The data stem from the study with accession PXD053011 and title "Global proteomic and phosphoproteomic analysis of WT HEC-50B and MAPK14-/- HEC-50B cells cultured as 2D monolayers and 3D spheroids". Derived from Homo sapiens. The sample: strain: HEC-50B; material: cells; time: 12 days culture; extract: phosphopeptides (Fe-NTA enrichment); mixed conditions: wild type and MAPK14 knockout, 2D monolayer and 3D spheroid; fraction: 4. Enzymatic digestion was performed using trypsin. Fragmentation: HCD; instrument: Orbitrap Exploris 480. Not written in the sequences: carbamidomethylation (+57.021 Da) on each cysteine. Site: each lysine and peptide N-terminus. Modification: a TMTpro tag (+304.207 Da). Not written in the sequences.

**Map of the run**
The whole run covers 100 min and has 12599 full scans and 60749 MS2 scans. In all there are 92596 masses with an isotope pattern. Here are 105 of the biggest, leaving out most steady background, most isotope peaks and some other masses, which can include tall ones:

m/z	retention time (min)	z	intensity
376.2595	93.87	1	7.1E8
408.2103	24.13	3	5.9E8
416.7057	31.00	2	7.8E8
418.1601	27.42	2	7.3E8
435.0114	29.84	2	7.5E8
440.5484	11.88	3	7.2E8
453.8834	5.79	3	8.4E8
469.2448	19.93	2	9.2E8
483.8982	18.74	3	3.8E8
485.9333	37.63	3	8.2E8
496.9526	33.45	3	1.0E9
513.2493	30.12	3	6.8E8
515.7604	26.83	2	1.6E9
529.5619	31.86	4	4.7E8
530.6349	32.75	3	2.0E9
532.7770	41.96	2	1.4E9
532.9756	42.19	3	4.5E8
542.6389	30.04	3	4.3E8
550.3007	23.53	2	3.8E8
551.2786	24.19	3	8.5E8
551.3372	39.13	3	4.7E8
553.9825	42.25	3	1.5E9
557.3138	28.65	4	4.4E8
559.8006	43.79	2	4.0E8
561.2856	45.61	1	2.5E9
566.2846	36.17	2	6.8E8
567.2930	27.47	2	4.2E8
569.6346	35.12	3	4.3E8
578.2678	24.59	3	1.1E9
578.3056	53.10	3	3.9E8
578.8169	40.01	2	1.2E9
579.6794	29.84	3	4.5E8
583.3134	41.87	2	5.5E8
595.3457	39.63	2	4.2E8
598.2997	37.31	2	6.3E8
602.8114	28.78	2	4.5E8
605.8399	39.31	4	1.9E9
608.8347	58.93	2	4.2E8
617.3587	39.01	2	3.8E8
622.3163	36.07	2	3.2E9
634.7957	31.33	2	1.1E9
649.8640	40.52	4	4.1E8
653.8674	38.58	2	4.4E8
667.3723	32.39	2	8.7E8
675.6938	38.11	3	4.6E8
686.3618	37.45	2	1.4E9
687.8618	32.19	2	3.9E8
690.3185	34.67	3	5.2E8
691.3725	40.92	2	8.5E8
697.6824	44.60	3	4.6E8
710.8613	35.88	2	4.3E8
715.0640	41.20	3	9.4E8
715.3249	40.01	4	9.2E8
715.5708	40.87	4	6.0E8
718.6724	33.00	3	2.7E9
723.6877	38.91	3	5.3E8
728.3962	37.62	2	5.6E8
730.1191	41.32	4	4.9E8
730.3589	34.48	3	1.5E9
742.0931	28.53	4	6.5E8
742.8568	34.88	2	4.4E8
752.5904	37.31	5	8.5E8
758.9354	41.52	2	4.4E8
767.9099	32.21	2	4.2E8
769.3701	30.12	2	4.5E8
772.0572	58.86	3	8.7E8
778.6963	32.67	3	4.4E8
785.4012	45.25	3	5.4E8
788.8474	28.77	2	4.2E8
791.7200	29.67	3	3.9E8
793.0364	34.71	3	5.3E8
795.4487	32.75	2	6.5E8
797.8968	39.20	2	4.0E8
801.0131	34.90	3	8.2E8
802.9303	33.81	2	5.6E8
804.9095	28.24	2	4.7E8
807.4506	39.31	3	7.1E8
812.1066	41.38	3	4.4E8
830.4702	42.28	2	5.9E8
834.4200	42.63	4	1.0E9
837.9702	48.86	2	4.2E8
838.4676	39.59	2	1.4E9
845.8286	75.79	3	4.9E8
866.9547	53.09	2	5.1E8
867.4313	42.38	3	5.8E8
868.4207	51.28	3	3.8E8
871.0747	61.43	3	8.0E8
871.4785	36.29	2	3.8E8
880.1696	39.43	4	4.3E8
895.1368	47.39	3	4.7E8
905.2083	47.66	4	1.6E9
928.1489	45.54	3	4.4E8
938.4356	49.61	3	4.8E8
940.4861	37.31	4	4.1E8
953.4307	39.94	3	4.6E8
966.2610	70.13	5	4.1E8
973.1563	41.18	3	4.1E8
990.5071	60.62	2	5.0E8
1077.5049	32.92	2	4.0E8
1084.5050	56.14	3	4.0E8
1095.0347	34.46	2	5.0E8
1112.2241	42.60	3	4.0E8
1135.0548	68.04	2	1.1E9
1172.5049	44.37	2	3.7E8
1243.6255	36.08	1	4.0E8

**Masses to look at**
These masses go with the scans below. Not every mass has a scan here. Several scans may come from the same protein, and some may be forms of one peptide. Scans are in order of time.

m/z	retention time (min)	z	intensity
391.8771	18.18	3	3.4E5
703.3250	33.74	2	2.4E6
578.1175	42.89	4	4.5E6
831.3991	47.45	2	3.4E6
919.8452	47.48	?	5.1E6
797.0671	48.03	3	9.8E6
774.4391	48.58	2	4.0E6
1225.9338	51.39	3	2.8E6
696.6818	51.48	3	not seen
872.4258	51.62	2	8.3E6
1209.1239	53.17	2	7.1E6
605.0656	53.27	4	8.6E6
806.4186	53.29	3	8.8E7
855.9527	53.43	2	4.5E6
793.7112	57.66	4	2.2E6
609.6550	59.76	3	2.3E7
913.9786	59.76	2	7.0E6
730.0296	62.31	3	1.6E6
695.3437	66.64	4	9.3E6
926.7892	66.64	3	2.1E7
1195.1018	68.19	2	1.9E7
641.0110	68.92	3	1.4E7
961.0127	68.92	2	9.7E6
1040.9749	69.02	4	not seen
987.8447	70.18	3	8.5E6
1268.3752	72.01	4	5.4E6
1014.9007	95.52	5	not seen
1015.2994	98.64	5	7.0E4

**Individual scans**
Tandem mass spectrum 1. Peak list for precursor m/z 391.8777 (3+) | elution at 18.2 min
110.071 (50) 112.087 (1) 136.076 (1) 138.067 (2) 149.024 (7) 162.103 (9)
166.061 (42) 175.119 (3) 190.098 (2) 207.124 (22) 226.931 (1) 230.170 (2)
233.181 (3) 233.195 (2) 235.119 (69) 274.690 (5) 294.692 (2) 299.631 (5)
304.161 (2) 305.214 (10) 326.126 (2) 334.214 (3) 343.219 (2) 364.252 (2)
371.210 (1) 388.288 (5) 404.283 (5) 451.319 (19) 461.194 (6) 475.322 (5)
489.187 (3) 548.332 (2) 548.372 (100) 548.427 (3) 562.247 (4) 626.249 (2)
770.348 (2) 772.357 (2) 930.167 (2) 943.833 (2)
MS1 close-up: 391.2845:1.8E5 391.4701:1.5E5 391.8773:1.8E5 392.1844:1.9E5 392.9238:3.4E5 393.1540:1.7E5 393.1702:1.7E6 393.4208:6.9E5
Assignment: VAHEEER
Confidence in the match: 98%
Labelled peaks: y1 175.119, y2 304.161, y4 562.247, y6 770.348, b1 404.283, b2 475.322, b4++ 371.210, H immonium 110.071, R-NH3 immonium 112.087, tag ion 305.214

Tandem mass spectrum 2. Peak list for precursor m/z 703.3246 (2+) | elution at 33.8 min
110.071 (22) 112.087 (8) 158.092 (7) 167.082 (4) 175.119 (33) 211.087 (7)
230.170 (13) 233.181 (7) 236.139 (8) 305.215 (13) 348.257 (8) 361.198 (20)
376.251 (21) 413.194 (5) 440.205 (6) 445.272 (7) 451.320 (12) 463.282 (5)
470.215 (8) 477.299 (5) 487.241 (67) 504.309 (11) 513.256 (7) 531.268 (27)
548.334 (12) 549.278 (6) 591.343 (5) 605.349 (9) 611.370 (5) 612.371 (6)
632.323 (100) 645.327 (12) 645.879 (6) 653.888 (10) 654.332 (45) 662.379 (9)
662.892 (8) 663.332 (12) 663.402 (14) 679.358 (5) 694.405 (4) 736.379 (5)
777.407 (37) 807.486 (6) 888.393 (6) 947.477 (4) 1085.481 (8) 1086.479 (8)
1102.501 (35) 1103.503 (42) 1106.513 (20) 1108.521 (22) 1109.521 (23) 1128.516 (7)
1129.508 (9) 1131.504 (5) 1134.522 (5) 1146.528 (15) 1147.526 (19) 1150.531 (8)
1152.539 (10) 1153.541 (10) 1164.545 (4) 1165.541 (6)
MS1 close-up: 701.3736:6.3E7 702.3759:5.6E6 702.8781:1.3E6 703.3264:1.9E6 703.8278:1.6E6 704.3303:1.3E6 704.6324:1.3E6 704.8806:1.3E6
Assignment: AQSADTS(+79.97)WR
Confidence in the match: 90%
Close rivals: AQSADT(+79.97)SWR (10%)
Positional isomers that this scan does not fully resolve.
Labelled peaks for the first candidate: y1 175.119, y2 361.198, b1 376.251, b2 504.309, b3 591.343, b4 662.379, b5 777.407, y1-NH3 158.092, y4-H3PO4 531.268, b7-H3PO4 947.477, a1 348.257, p-H3PO4++ 654.332, R-NH3 immonium 112.087, tag ion 305.215

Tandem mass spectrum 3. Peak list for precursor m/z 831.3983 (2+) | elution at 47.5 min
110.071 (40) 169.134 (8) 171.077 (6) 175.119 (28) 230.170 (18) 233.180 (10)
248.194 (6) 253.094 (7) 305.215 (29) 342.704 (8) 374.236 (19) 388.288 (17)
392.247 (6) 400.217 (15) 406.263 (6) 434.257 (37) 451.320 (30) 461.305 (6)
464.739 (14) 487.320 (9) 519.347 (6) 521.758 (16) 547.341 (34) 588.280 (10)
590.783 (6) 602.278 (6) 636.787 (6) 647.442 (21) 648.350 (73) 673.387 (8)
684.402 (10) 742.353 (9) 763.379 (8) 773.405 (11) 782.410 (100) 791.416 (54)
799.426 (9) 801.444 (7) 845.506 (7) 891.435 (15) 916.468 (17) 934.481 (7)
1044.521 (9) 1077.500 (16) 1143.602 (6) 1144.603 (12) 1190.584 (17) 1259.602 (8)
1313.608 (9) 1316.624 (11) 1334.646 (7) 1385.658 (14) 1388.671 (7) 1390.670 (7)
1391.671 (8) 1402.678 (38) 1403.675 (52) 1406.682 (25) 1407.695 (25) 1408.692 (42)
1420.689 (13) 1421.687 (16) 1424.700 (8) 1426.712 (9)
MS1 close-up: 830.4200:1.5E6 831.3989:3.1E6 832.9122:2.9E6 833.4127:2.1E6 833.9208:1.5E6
Assignment: S(+79.97)LGEQDQMTLR
Confidence in the match: 99%
Labelled peaks: y1 175.119, y5 648.350, y6 763.379, y7 891.435, y9 1077.500, y10 1190.584, b2-H3PO4 487.320, b4-H3PO4 673.387, b5-H3PO4 801.444, b6-H3PO4 916.468, b7-H3PO4 1044.521, p-H3PO4++ 782.410, tag ion 305.215

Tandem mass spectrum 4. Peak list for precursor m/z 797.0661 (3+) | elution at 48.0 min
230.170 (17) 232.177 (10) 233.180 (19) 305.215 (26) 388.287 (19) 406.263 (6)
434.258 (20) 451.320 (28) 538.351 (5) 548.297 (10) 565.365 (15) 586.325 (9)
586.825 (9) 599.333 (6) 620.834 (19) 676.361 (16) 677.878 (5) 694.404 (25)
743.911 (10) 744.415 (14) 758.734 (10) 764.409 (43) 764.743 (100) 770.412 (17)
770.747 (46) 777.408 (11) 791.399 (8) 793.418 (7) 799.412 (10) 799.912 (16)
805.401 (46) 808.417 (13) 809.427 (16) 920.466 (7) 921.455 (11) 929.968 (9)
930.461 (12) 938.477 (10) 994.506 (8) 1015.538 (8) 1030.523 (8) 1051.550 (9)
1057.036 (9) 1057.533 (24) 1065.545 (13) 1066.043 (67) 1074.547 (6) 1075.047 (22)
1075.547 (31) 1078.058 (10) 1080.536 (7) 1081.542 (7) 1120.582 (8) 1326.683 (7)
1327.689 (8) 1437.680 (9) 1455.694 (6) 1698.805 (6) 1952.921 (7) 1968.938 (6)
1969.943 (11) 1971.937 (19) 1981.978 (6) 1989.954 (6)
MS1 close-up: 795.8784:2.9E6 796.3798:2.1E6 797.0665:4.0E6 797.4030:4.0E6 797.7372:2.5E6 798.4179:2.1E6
Assignment: ENQEPLRS(+79.97)LEDENK
Confidence in the match: 99%
Labelled peaks: y1 451.320, y2 565.365, y3 694.404, y4 809.427, y5 938.477, y6 1051.550, y12++ 921.455, b1 434.258, b2 548.297, b3 676.361, b4 805.401, b6 1015.538, b7++ 586.325, y5-H2O 920.466, y7-H3PO4 1120.582, y10-H3PO4++ 743.911, b8-H3PO4++ 620.834, b11-H3PO4++ 799.412, a1 406.263, a4 777.408, p-H3PO4+++ 764.409, p-NH3+++ 791.399, tag ion 305.215, b7++ 13C 586.825, y10-H3PO4++ 13C 744.415, p-H3PO4+++ 13C 764.743, b11-H3PO4++ 13C 799.912

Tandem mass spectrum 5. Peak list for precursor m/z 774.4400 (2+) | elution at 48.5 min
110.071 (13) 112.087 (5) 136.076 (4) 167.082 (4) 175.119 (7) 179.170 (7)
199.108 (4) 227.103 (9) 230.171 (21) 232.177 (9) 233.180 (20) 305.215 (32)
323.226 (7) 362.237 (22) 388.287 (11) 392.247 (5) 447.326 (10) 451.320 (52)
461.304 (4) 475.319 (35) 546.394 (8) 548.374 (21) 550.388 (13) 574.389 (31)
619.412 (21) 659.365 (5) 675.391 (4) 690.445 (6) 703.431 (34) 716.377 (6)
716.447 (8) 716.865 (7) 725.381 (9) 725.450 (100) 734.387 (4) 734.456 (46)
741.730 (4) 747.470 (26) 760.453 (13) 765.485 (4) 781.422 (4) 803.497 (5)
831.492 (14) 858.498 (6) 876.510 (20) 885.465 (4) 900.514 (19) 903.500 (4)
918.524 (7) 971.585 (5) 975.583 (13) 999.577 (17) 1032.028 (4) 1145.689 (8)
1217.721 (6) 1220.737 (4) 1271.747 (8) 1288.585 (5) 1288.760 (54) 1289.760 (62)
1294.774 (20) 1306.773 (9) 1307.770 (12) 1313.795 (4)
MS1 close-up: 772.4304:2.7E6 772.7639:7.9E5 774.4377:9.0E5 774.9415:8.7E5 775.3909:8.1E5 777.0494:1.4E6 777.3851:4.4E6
Assignment: GLVEGAS(+79.97)VK
Confidence in the match: 99%
Labelled peaks: y1 451.320, y2 550.388, b1 362.237, b2 475.319, b3 574.389, b4 703.431, b5 760.453, b6 831.492, y3-H3PO4 619.412, y4-H3PO4 690.445, y5-H3PO4 747.470, y6-H3PO4 876.510, y7-H3PO4 975.583, b7-H3PO4 900.514, b8-H3PO4 999.577, a2 447.326, a3 546.394, a6 803.497, p-H3PO4++ 725.450, tag ion 305.215

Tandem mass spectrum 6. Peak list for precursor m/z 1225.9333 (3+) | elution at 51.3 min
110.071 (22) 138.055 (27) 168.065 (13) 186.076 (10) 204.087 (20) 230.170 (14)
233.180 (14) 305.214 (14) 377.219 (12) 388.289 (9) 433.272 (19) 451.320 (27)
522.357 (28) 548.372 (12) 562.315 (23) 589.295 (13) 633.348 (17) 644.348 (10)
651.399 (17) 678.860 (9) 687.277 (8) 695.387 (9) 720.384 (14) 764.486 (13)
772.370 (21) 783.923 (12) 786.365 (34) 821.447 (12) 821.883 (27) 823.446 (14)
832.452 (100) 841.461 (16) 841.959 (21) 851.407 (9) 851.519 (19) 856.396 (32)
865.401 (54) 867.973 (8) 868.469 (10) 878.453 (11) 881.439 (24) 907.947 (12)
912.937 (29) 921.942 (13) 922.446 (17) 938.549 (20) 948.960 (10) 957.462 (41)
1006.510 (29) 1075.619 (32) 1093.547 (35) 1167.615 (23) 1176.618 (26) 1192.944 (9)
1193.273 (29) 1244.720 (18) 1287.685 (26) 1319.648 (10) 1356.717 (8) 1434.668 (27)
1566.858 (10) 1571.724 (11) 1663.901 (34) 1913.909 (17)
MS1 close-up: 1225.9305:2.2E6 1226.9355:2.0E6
Assignment: QEASTGQSPEDHASLAPPLS(+79.97)PDHSSLEAK as its M+1 isotope
Confidence in the match: 99%
Labelled peaks: y1 451.320, y2 522.357, y3 651.399, y4 764.486, y5 851.519, y6 938.549, y9 1287.685, y9++ 644.348, y13++ 881.439, b1 433.272, b2 562.315, b3 633.348, b4 720.384, b6 878.453, b7 1006.510, b8 1093.547, b10 1319.648, b11 1434.668, b12 1571.724, b12++ 786.365, b13++ 821.883, b14++ 865.401, b15++ 921.942, b16 1913.909, b16++ 957.462, y10-H3PO4 1356.717, y10-H3PO4++ 678.860, y12-H3PO4 1566.858, y12-H3PO4++ 783.923, y13-H3PO4 1663.901, y13-H3PO4++ 832.452, y14-H3PO4++ 867.973, y14-H2O++ 907.947, b14-H2O++ 856.396, b15-H2O++ 912.937, p-H3PO4+++ 1192.944, internal PPLS(+79.97)PD 687.277, H immonium 110.071, tag ion 305.214, y14-H3PO4++ 13C 868.469, b15++ 13C 922.446, p-H3PO4+++ 13C 1193.273

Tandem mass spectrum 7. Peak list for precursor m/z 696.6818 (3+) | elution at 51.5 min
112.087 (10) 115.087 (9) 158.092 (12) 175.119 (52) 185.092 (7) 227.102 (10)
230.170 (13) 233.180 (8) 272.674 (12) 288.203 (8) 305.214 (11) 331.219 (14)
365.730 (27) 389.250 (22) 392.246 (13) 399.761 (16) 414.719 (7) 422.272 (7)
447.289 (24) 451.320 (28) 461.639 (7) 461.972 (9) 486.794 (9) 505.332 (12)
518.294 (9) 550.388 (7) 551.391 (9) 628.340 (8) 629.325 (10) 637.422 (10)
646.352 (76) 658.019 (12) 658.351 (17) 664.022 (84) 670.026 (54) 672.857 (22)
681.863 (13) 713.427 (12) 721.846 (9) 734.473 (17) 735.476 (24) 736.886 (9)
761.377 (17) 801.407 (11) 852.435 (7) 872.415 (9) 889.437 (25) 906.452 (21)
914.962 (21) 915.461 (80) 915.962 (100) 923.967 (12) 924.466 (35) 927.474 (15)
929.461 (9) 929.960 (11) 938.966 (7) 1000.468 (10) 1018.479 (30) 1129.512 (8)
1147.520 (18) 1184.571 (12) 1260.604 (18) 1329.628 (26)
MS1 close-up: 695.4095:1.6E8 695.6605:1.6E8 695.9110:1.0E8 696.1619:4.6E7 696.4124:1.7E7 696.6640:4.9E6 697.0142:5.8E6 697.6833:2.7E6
Assignment: SLRS(+79.97)LEEQDQETLR
Confidence in the match: 99%
Labelled peaks: y1 175.119, y2 288.203, y3 389.250, y4 518.294, y5 646.352, y6 761.377, y7 889.437, y8 1018.479, y9 1147.520, y10 1260.604, b1 392.246, b2 505.332, b3++ 331.219, b4++ 414.719, b9++ 721.846, y1-NH3 158.092, y5-H2O 628.340, y5-NH3 629.325, y7-NH3 872.415, y8-H2O 1000.468, y9-H2O 1129.512, y11-H3PO4 1329.628, b4-H3PO4++ 365.730, b5-H3PO4++ 422.272, b6-H3PO4++ 486.794, b9-H3PO4++ 672.857, b10-H3PO4++ 736.886, b11-H3PO4++ 801.407, p-H3PO4+++ 664.022, R-NH3 immonium 112.087, tag ion 305.214

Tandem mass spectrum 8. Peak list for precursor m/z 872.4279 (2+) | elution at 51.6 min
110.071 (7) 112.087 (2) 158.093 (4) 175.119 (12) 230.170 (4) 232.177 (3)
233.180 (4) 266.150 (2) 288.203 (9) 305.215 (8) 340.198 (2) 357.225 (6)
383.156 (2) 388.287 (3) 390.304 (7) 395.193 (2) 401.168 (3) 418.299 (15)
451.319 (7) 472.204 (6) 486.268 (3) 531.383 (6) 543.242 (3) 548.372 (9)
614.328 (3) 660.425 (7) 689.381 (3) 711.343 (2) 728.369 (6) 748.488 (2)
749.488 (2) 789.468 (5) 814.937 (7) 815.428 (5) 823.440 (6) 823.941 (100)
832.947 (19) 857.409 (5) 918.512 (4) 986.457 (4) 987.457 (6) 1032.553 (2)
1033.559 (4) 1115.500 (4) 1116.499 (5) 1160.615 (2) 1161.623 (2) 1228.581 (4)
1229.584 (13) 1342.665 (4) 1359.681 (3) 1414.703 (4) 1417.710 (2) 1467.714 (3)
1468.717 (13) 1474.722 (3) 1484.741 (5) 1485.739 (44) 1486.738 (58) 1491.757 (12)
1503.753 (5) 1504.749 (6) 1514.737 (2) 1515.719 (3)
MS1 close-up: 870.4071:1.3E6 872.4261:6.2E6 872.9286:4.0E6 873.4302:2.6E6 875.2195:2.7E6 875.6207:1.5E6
Assignment: LLEEENQES(+79.97)LR
Confidence in the match: 99%
Labelled peaks: y1 175.119, y2 288.203, b1 418.299, b2 531.383, b3 660.425, b4 789.468, b5 918.512, b6 1032.553, b7 1160.615, y1-NH3 158.093, y3-H3PO4 357.225, y4-H3PO4 486.268, y5-H3PO4 614.328, y6-H3PO4 728.369, y7-H3PO4 857.409, y8-H3PO4 986.457, y9-H3PO4 1115.500, y10-H3PO4 1228.581, a1 390.304, p-H3PO4++ 823.440, R-NH3 immonium 112.087, tag ion 305.215, b7 13C 1161.623

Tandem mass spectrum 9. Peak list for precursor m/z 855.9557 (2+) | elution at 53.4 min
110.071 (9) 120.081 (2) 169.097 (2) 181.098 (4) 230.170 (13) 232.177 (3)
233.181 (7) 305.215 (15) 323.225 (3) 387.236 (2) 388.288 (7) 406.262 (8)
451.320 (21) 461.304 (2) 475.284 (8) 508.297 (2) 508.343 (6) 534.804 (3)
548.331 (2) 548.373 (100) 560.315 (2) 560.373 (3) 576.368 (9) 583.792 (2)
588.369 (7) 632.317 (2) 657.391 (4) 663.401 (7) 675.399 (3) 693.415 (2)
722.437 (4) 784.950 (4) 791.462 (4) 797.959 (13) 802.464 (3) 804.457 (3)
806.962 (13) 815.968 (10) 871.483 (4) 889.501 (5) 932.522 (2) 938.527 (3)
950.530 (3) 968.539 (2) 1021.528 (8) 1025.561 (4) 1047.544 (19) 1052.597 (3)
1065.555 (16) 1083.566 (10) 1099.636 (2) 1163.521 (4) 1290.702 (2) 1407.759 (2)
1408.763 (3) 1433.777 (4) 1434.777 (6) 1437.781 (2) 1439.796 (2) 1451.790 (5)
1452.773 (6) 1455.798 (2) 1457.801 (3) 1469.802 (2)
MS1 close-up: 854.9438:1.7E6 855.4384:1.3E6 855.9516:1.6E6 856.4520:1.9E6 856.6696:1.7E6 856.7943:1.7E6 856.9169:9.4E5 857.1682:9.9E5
Assignment: TS(+79.97)LSFQDPK
Confidence in the match: 98%
Labelled peaks: y1 451.320, y2 548.373, y3 663.401, y4 791.462, y5 938.527, y6 1025.561, b1 406.262, b7 1163.521, b2-H3PO4 475.284, b3-H3PO4 588.369, b4-H3PO4 675.399, b6-H3PO4 950.530, b7-H3PO4 1065.555, p-H3PO4++ 806.962, F immonium 120.081, tag ion 305.215

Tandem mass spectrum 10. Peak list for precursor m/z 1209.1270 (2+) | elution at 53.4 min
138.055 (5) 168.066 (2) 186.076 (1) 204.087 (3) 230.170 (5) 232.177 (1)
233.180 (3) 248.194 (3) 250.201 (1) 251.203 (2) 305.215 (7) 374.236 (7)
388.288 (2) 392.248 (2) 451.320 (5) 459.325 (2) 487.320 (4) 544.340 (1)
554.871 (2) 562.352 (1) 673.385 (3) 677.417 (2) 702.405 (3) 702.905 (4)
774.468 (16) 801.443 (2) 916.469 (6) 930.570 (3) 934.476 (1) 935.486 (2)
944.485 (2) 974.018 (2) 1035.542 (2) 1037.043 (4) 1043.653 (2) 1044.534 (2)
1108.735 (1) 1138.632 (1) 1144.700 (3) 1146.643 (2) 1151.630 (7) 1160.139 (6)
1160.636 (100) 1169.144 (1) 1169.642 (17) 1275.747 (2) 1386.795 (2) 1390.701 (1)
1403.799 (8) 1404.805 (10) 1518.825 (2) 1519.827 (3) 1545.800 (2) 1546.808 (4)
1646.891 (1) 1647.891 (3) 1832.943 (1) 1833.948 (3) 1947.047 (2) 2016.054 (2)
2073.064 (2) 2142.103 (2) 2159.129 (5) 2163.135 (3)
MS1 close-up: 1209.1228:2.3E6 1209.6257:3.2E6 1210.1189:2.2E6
Against scan 3, the neutral mass is about 755.46 Da heavier. Moved by the same mass: scan 3's y1 to 930.570 (y5 here), y5 to 1403.799 (y9 here), y6 to 1518.825 (y10 here), y7 to 1646.891 (y11 here), y9 to 1832.943 (y13 here).
Assignment: S(+79.97)LGEQDQMTLRPPEK
Confidence in the match: 99%
Labelled peaks: y1 451.320, y3 677.417, y4 774.468, y5 930.570, y6 1043.653, y7 1144.700, y8 1275.747, y9 1403.799, y9++ 702.405, y10 1518.825, y11 1646.891, y13 1832.943, y2-H2O 562.352, b2-H3PO4 487.320, b3-H3PO4 544.340, b4-H3PO4 673.385, b5-H3PO4 801.443, b6-H3PO4 916.469, b7-H3PO4 1044.534, b11-H3PO4 1545.800, p-H3PO4++ 1160.139, tag ion 305.215, y9++ 13C 702.905, y9 13C 1404.805, y10 13C 1519.827, y11 13C 1647.891

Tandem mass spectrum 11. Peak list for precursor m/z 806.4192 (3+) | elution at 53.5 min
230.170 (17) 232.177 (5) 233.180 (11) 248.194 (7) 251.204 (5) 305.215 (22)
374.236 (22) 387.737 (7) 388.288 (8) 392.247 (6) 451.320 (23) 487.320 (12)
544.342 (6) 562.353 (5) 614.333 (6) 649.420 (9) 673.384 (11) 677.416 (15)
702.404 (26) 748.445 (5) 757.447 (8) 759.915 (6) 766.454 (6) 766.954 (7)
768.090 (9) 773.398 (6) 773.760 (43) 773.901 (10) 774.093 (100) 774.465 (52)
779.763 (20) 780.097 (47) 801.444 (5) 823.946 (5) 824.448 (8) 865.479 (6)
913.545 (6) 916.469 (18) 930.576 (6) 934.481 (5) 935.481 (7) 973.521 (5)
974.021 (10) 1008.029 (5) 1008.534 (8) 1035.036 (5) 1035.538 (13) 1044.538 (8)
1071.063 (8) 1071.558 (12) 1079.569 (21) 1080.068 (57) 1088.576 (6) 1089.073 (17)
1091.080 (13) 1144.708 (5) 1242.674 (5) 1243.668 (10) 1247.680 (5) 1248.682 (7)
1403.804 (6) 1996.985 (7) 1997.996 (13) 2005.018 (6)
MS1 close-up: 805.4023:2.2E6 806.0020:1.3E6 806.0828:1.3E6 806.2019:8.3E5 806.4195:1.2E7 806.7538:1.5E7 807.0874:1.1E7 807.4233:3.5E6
Same neutral mass as scan 10, at another charge and at about the same time. Shared peaks include scan 10's y1, y3, y4, y5, y7, y9 and y9++.
Assignment: S(+79.97)LGEQDQMTLRPPEK
Confidence in the match: 99%
Labelled peaks: y1 451.320, y3 677.416, y4 774.465, y4++ 387.737, y5 930.576, y7 1144.708, y9 1403.804, y9++ 702.404, y10++ 759.915, y11++ 823.946, y14++ 973.521, y2-H2O 562.353, y4-NH3 757.447, y5-NH3 913.545, b2-H3PO4 487.320, b3-H3PO4 544.342, b4-H3PO4 673.384, b5-H3PO4 801.444, b6-H3PO4 916.469, b7-H3PO4 1044.538, b11-H3PO4++ 773.398, p-H3PO4+++ 773.760, tag ion 305.215, b11-H3PO4++ 13C 773.901, p-H3PO4+++ 13C 774.093, y11++ 13C 824.448, y14++ 13C 974.021

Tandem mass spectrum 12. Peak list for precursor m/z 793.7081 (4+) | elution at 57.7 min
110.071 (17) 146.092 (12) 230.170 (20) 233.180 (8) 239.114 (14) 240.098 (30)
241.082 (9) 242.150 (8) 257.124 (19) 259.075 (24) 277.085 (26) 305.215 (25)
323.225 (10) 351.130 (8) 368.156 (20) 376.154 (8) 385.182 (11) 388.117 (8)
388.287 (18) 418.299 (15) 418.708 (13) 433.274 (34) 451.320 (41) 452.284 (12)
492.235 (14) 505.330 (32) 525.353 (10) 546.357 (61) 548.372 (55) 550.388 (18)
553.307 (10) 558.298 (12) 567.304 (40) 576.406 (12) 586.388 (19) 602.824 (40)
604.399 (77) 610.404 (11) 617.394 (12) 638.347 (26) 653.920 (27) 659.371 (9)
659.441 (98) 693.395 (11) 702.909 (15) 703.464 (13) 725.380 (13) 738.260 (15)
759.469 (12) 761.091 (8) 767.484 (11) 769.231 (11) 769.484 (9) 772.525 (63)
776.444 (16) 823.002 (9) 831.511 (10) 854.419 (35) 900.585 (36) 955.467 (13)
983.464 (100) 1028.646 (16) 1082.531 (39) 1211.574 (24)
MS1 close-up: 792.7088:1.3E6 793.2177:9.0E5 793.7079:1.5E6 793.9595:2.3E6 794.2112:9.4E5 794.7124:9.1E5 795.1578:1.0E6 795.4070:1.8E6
Assignment: QLLLQQQQQQQVSGLKS(+79.97)PK
Confidence in the match: 99%
Labelled peaks: y1 451.320, y2 548.372, y7++ 702.909, b1 433.274, b2 546.357, b3 659.441, b4 772.525, b5 900.585, b6 1028.646, y3-H3PO4 617.394, y4-H3PO4++ 525.353, y6-H3PO4++ 610.404, y7-H3PO4++ 653.920, y9-H3PO4++ 767.484, y10-H3PO4++ 831.511, internal QQQ 385.182, tag ion 305.215

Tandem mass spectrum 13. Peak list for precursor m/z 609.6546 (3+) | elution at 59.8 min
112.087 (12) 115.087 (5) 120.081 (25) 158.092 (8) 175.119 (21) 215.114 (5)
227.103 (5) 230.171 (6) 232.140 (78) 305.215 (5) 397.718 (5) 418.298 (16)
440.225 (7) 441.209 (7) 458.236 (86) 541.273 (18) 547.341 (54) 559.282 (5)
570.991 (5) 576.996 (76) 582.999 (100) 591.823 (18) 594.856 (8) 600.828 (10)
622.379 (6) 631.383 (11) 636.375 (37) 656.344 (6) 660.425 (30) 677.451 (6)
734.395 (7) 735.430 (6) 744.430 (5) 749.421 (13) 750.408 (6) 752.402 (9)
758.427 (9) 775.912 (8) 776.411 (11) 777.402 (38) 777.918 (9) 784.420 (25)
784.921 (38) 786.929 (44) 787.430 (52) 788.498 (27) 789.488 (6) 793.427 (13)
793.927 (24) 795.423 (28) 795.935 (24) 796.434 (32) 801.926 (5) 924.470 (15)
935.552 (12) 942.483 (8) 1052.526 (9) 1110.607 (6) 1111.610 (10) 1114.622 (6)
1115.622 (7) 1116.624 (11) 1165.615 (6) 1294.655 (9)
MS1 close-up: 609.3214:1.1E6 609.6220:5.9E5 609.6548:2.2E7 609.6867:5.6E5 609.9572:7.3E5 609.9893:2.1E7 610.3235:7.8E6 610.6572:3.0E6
Assignment: LELQFPRT(+79.97)PEGR
Confidence in the match: 99%
Labelled peaks: y1 175.119, y2 232.140, y4 458.236, b1 418.298, b2 547.341, b3 660.425, b5 935.552, b7++ 594.856, y1-NH3 158.092, y2-NH3 215.114, y4-H2O 440.225, y4-NH3 441.209, y5-H3PO4 541.273, y7-H3PO4++ 397.718, y10-H3PO4++ 591.823, y11-H3PO4++ 656.344, b8-H3PO4++ 636.375, b10-H3PO4++ 749.421, p-H3PO4+++ 576.996, internal PE 227.103, R-NH3 immonium 112.087, F immonium 120.081, tag ion 305.215

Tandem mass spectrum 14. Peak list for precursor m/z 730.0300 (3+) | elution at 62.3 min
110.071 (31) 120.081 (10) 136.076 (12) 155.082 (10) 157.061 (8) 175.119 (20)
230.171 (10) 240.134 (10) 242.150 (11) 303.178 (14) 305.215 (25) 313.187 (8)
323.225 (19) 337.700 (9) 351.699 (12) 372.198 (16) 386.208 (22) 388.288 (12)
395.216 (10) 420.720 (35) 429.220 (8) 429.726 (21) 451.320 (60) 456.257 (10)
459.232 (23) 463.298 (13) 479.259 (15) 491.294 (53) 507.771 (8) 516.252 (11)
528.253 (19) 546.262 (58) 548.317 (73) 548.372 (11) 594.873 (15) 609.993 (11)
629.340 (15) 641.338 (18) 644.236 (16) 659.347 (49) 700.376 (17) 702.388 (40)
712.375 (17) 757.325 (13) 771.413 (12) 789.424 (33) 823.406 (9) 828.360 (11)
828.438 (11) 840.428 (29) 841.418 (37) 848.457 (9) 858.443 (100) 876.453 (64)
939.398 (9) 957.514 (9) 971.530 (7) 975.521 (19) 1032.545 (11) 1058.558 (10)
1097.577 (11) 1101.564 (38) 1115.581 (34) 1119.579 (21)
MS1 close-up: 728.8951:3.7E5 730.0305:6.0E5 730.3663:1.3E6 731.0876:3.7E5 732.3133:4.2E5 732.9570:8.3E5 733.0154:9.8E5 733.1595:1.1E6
Assignment: WGPGSSVGSLQALSSS(+79.97)QR
Confidence in the match: 95%
Labelled peaks: y1 175.119, y2 303.178, y5 644.236, y6 757.325, y7 828.360, b1 491.294, b2 548.317, b4 702.388, b5 789.424, b6 876.453, b7 975.521, b8 1032.545, b9 1119.579, y3-H3PO4 372.198, y4-H3PO4 459.232, y5-H3PO4 546.262, y6-H3PO4 659.347, y8-NH3 939.398, y8-H3PO4++ 429.726, y9-H3PO4 971.530, y10-H3PO4 1058.558, y11-H3PO4 1115.581, b5-H2O 771.413, b6-H2O 858.443, b7-H2O 957.514, b9-H2O 1101.564, a1 463.298, a6 848.457, internal GP 155.082, internal LQ 242.150, internal LQA 313.187, tag ion 305.215

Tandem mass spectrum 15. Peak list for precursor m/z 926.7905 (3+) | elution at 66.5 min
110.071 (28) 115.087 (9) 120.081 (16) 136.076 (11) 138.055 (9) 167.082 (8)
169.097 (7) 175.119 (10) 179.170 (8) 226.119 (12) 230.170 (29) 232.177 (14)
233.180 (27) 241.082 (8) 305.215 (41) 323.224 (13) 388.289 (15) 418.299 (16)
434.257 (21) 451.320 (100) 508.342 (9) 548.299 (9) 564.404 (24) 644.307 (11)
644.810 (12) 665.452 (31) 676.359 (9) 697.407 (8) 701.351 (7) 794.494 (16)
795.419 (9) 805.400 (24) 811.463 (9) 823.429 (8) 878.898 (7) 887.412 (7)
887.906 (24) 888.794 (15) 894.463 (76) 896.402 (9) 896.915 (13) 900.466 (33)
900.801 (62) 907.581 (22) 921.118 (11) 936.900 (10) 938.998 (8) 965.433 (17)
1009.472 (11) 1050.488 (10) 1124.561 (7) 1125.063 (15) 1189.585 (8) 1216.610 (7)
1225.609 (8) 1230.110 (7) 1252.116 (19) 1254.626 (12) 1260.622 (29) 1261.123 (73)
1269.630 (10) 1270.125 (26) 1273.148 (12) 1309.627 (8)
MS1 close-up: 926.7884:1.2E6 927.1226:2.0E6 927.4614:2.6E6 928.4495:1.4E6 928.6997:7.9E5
Assignment: ENQECPRS(+79.97)LEEDLETLK
Confidence in the match: 99%
Labelled peaks: y1 451.320, y2 564.404, y3 665.452, y4 794.494, y5 907.581, b1 434.257, b2 548.299, b3 676.359, b4 805.400, b5 965.433, b8-H3PO4++ 644.307, b12-H3PO4++ 887.412, p-NH3+++ 921.118, tag ion 305.215, b8-H3PO4++ 13C 644.810

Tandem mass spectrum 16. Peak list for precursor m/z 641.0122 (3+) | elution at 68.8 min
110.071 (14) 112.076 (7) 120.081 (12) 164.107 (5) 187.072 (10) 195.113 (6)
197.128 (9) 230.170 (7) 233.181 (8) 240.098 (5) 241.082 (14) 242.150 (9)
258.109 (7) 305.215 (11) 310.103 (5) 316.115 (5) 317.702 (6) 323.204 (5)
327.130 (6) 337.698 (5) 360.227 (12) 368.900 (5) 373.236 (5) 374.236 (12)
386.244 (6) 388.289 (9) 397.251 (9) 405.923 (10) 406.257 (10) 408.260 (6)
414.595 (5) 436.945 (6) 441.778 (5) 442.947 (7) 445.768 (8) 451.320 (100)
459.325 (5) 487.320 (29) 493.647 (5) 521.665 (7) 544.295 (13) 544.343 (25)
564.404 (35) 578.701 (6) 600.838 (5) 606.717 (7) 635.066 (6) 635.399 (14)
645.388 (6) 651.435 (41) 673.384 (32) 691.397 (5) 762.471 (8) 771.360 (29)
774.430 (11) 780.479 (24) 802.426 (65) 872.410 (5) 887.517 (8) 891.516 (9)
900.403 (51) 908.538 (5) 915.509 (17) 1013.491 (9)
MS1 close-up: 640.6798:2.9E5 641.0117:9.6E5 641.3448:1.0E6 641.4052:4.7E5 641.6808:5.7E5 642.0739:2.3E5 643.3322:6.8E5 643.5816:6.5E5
Assignment: S(+79.97)LGEEIQESLK
Confidence in the match: 99%
Labelled peaks: y1 451.320, y2 564.404, y3 651.435, y4 780.479, y5 908.538, b4 771.360, b5 900.403, b6 1013.491, y4-H2O 762.471, y5-NH3 891.516, y5-H2O++ 445.768, b2-H3PO4 487.320, b3-H3PO4 544.343, b4-H3PO4 673.384, b5-H3PO4 802.426, b6-H3PO4 915.509, a5 872.410, internal GE 187.072, internal QE-H2O 240.098, internal IQ 242.150, internal QE 258.109, internal GEE 316.115, tag ion 305.215

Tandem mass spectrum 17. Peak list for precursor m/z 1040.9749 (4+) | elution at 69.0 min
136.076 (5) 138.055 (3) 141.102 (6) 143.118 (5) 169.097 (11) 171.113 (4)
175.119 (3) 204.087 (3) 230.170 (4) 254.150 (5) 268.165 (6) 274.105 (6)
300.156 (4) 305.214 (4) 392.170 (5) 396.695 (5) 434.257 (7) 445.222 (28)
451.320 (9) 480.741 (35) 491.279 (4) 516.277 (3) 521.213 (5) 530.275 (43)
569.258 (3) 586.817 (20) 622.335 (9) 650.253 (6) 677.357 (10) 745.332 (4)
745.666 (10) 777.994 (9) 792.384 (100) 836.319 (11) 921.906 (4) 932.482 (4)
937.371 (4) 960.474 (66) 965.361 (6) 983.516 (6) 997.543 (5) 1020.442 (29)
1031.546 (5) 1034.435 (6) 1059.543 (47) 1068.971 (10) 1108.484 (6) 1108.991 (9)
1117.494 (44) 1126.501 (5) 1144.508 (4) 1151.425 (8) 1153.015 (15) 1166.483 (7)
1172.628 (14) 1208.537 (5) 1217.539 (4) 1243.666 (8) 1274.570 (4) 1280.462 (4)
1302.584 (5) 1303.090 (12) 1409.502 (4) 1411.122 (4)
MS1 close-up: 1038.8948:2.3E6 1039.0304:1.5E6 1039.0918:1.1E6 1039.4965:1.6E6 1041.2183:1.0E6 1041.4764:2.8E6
Assignment: EGWDPAVLASEGLEAPPS(+79.97)EKEEGEEGEEECGR
Confidence in the match: 99%
Labelled peaks: y1 175.119, y3 392.170, y4 521.213, y5 650.253, y7 836.319, y8 965.361, y10 1151.425, y11 1280.462, y12 1409.502, y17++ 1166.483, y17+++ 777.994, b1 434.257, b2 491.279, b3 677.357, b4 792.384, b6 960.474, b7 1059.543, b8 1172.628, b9 1243.666, y15-H3PO4++ 1020.442, y16-H3PO4++ 1068.971, y17-H3PO4++ 1117.494, y18-H3PO4++ 1153.015, y19-H3PO4++ 1217.539, y21-H3PO4++ 1302.584, a6 932.482, a7 1031.546, internal PA-CO 141.102, internal AV-CO 143.118, internal PA 169.097, internal AV 171.113, internal PAV 268.165, internal SEG 274.105, internal EGL 300.156, tag ion 305.214, y21-H3PO4++ 13C 1303.090

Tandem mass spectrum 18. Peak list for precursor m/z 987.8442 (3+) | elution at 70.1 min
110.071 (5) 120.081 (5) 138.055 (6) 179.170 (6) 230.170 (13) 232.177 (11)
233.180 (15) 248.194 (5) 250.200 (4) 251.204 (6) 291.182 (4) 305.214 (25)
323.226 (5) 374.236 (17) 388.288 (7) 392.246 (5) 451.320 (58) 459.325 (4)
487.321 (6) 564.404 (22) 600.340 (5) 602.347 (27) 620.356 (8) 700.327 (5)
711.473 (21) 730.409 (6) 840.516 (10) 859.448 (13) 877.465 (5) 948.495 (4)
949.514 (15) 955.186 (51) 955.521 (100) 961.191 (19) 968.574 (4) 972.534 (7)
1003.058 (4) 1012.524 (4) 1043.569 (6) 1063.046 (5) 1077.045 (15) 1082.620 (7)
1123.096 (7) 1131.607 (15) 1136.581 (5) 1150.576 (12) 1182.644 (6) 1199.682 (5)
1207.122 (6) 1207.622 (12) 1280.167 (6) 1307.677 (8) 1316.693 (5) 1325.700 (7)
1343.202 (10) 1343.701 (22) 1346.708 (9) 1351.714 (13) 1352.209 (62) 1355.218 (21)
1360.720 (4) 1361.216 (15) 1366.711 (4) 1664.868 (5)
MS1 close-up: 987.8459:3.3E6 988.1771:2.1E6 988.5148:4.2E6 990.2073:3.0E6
Assignment: S(+79.97)LDQEIARPLENENQEFLK
Confidence in the match: 99%
Labelled peaks: y1 451.320, y2 564.404, y3 711.473, y4 840.516, y5 968.574, y6 1082.620, y8 1325.700, y11 1664.868, y14++ 1003.058, y16++ 1131.607, b3 700.327, y16-NH3++ 1123.096, b2-H3PO4 487.321, b3-H3PO4 602.347, b4-H3PO4 730.409, b5-H3PO4 859.448, b6-H3PO4 972.534, b7-H3PO4 1043.569, b8-H3PO4 1199.682, b8-H3PO4++ 600.340, b14-H3PO4++ 948.495, b15-H3PO4++ 1012.524, b16-H3PO4++ 1077.045, b17-H3PO4++ 1150.576, b18-H3PO4++ 1207.122, p-H3PO4+++ 955.186, F immonium 120.081, tag ion 305.214, p-H3PO4+++ 13C 955.521, b18-H3PO4++ 13C 1207.622

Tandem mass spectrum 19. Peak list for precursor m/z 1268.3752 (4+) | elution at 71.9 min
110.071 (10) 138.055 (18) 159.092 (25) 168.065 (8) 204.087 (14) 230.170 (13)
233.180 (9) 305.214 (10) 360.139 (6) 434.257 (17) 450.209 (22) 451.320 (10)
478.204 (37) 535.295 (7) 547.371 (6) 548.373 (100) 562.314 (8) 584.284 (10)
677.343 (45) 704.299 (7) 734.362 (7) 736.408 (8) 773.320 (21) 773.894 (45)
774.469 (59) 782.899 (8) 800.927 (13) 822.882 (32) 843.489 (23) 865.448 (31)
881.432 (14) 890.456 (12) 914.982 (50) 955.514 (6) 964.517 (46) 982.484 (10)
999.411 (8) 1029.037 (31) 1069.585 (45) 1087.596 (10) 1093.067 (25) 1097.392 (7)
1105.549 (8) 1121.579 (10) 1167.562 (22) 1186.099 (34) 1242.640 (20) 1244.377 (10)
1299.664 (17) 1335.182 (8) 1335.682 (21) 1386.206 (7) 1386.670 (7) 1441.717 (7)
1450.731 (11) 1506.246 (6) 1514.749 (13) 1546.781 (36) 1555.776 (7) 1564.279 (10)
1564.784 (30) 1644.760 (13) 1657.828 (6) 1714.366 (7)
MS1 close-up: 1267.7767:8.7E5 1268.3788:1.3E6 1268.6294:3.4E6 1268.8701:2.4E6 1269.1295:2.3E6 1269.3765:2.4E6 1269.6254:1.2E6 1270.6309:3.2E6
Assignment: EQDGFTGKEEVVEQGELNATEEVWIPGEGHPES(+79.97)PEPK
Confidence in the match: 99%
Labelled peaks: y1 451.320, y2 548.373, y4 774.469, y7 1167.562, y7++ 584.284, y12 1644.760, y12++ 822.882, b1 434.257, b2 562.314, b3 677.343, b4 734.362, b5 881.432, b6 982.484, b8++ 736.408, b9++ 800.927, b10++ 865.448, b11++ 914.982, b12++ 964.517, b13++ 1029.037, b14++ 1093.067, b15++ 1121.579, b16++ 1186.099, b17++ 1242.640, b18++ 1299.664, b19++ 1335.182, b22++ 1514.749, b23++ 1564.279, y5-H3PO4 843.489, y7-H3PO4 1069.585, y7-H3PO4++ 535.295, y12-H3PO4 1546.781, y12-H3PO4++ 773.894, b12-H2O++ 955.514, b21-NH3++ 1441.717, b22-NH3++ 1506.246, b23-NH3++ 1555.776, internal TEE 360.139, internal PGEGH 478.204, H immonium 110.071, W immonium 159.092, tag ion 305.214, b19++ 13C 1335.682, b23++ 13C 1564.784

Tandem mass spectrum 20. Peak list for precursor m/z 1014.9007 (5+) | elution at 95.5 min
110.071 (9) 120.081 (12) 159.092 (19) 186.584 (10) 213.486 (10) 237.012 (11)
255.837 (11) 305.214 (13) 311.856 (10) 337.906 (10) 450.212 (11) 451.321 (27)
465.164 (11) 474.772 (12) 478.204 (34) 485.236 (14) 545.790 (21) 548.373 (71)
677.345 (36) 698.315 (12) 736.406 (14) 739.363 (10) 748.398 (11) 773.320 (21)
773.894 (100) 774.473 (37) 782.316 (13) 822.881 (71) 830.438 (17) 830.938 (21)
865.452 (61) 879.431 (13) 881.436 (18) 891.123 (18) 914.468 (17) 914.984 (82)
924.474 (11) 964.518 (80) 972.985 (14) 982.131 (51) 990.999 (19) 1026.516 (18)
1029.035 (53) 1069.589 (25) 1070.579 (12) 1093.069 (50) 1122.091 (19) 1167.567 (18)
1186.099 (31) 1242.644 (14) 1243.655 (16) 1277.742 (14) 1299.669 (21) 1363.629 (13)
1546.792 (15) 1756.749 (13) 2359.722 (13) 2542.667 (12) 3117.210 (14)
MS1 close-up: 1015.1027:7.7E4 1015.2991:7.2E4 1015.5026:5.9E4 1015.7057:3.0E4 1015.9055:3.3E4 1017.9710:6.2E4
Same neutral mass as scan 19, in a different charge state, but 24 min later. Recurring here: scan 19's b16++, b17++, b18++, y1, y2, y4, y7 and y12++.
Assignment: EQDGFTGKEEVVEQGELNATEEVWIPGEGHPES(+79.97)PEPK
Confidence in the match: 90%
Labelled peaks: y1 451.321, y2 548.373, y4 774.473, y7 1167.567, y12++ 822.881, y13++ 879.431, b3 677.345, b5 881.436, b8++ 736.406, b10++ 865.452, b11++ 914.984, b12++ 964.518, b13++ 1029.035, b14++ 1093.069, b16++ 1186.099, b17++ 1242.644, b18++ 1299.669, y7-H3PO4 1069.589, y12-H3PO4 1546.792, y12-H3PO4++ 773.894, y13-H3PO4++ 830.438, internal PGEGH 478.204, H immonium 110.071, F immonium 120.081, W immonium 159.092, tag ion 305.214, y13-H3PO4++ 13C 830.938

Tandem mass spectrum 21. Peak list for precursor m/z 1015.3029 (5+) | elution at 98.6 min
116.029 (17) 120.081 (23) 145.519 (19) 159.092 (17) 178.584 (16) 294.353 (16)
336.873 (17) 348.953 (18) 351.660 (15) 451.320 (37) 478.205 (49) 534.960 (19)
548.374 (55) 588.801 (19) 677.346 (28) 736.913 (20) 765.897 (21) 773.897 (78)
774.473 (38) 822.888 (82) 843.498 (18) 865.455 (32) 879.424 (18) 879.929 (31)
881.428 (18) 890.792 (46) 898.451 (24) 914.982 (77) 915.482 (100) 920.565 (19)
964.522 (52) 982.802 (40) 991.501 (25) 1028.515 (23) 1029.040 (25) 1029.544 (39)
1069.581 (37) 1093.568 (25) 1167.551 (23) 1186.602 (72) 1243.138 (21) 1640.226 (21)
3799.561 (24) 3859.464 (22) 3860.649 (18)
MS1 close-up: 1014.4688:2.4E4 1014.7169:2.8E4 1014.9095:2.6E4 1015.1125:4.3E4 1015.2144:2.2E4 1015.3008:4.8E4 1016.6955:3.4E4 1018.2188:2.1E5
Assignment: EQDGFTGKEEVVEQ(+0.98)GELNATEEVWIPGEGHPES(+79.97)PEPK as its M+1 isotope
Confidence in the match: 45%
Close rivals: EQDGFTGKEEVVEQGELNATEEVWIPGEGHPES(+79.97)PEPK as its M+2 isotope (40%); other (15%)
Either deamidation, or the instrument picked a heavier isotope.
Labelled peaks for the first candidate: y1 451.320, y2 548.374, y4 774.473, y7 1167.551, y12++ 822.888, y13++ 879.424, b3 677.346, b5 881.428, b10++ 865.455, b11++ 914.982, b12++ 964.522, b13++ 1029.040, b14++ 1093.568, b16++ 1186.602, b17++ 1243.138, y5-H3PO4 843.498, y7-H3PO4 1069.581, y12-H3PO4++ 773.897, internal PGEGH 478.205, F immonium 120.081, W immonium 159.092, y13++ 13C 879.929, b11++ 13C 915.482, b13++ 13C 1029.544

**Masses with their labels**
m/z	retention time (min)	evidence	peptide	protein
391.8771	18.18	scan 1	VAHEEER	NES
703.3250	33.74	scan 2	AQSADTS(+79.97)WR (site uncertain)	NES
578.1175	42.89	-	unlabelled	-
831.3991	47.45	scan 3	S(+79.97)LGEQDQMTLR	NES
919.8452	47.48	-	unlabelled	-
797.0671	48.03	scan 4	ENQEPLRS(+79.97)LEDENK	NES
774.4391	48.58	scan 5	GLVEGAS(+79.97)VK	NES
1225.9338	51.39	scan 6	QEASTGQSPEDHASLAPPLS(+79.97)PDHSSLEAK as its M+1 isotope	NES
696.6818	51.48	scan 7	SLRS(+79.97)LEEQDQETLR	NES
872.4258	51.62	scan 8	LLEEENQES(+79.97)LR	NES
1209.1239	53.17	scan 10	S(+79.97)LGEQDQMTLRPPEK	NES
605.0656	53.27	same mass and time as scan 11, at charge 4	S(+79.97)LGEQDQMTLRPPEK	NES
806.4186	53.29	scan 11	S(+79.97)LGEQDQMTLRPPEK	NES
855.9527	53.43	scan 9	TS(+79.97)LSFQDPK	NES
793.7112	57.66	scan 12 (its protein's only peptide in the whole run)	QLLLQQQQQQQVSGLKS(+79.97)PK	FOXP1 (rests on one peptide)
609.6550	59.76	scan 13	LELQFPRT(+79.97)PEGR	NES
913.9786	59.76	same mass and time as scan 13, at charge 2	LELQFPRT(+79.97)PEGR	NES
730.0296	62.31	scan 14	WGPGSSVGSLQALSSS(+79.97)QR	NES
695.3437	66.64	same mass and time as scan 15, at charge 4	ENQECPRS(+79.97)LEEDLETLK	NES
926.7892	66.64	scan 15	ENQECPRS(+79.97)LEEDLETLK	NES
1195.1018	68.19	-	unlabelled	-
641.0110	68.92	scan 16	S(+79.97)LGEEIQESLK	NES
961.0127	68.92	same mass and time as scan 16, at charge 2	S(+79.97)LGEEIQESLK	NES
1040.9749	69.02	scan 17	EGWDPAVLASEGLEAPPS(+79.97)EKEEGEEGEEECGR	NES
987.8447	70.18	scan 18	S(+79.97)LDQEIARPLENENQEFLK	NES
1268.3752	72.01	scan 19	EQDGFTGKEEVVEQGELNATEEVWIPGEGHPES(+79.97)PEPK	NES
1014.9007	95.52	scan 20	EQDGFTGKEEVVEQGELNATEEVWIPGEGHPES(+79.97)PEPK	NES
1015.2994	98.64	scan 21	EQDGFTGKEEVVEQ(+0.98)GELNATEEVWIPGEGHPES(+79.97)PEPK as its M+1 isotope (uncertain)	NES

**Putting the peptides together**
- Scans 1, 2, 3, 4, 5, 6, 7, 8, 9, 10, 11, 13, 14, 15, 16, 17, 18, 19, 20 and 21: 17 peptides of Nestin (NES, P48681). These scans cover residues 45-53, 142-148, 322-342, 452-480, 548-558, 571-587, 695-708, 743-756, 768-782, 790-808, 883-893, 984-1020, 1024-1032, 1330-1361 and 1437-1454 of its 1621 residues.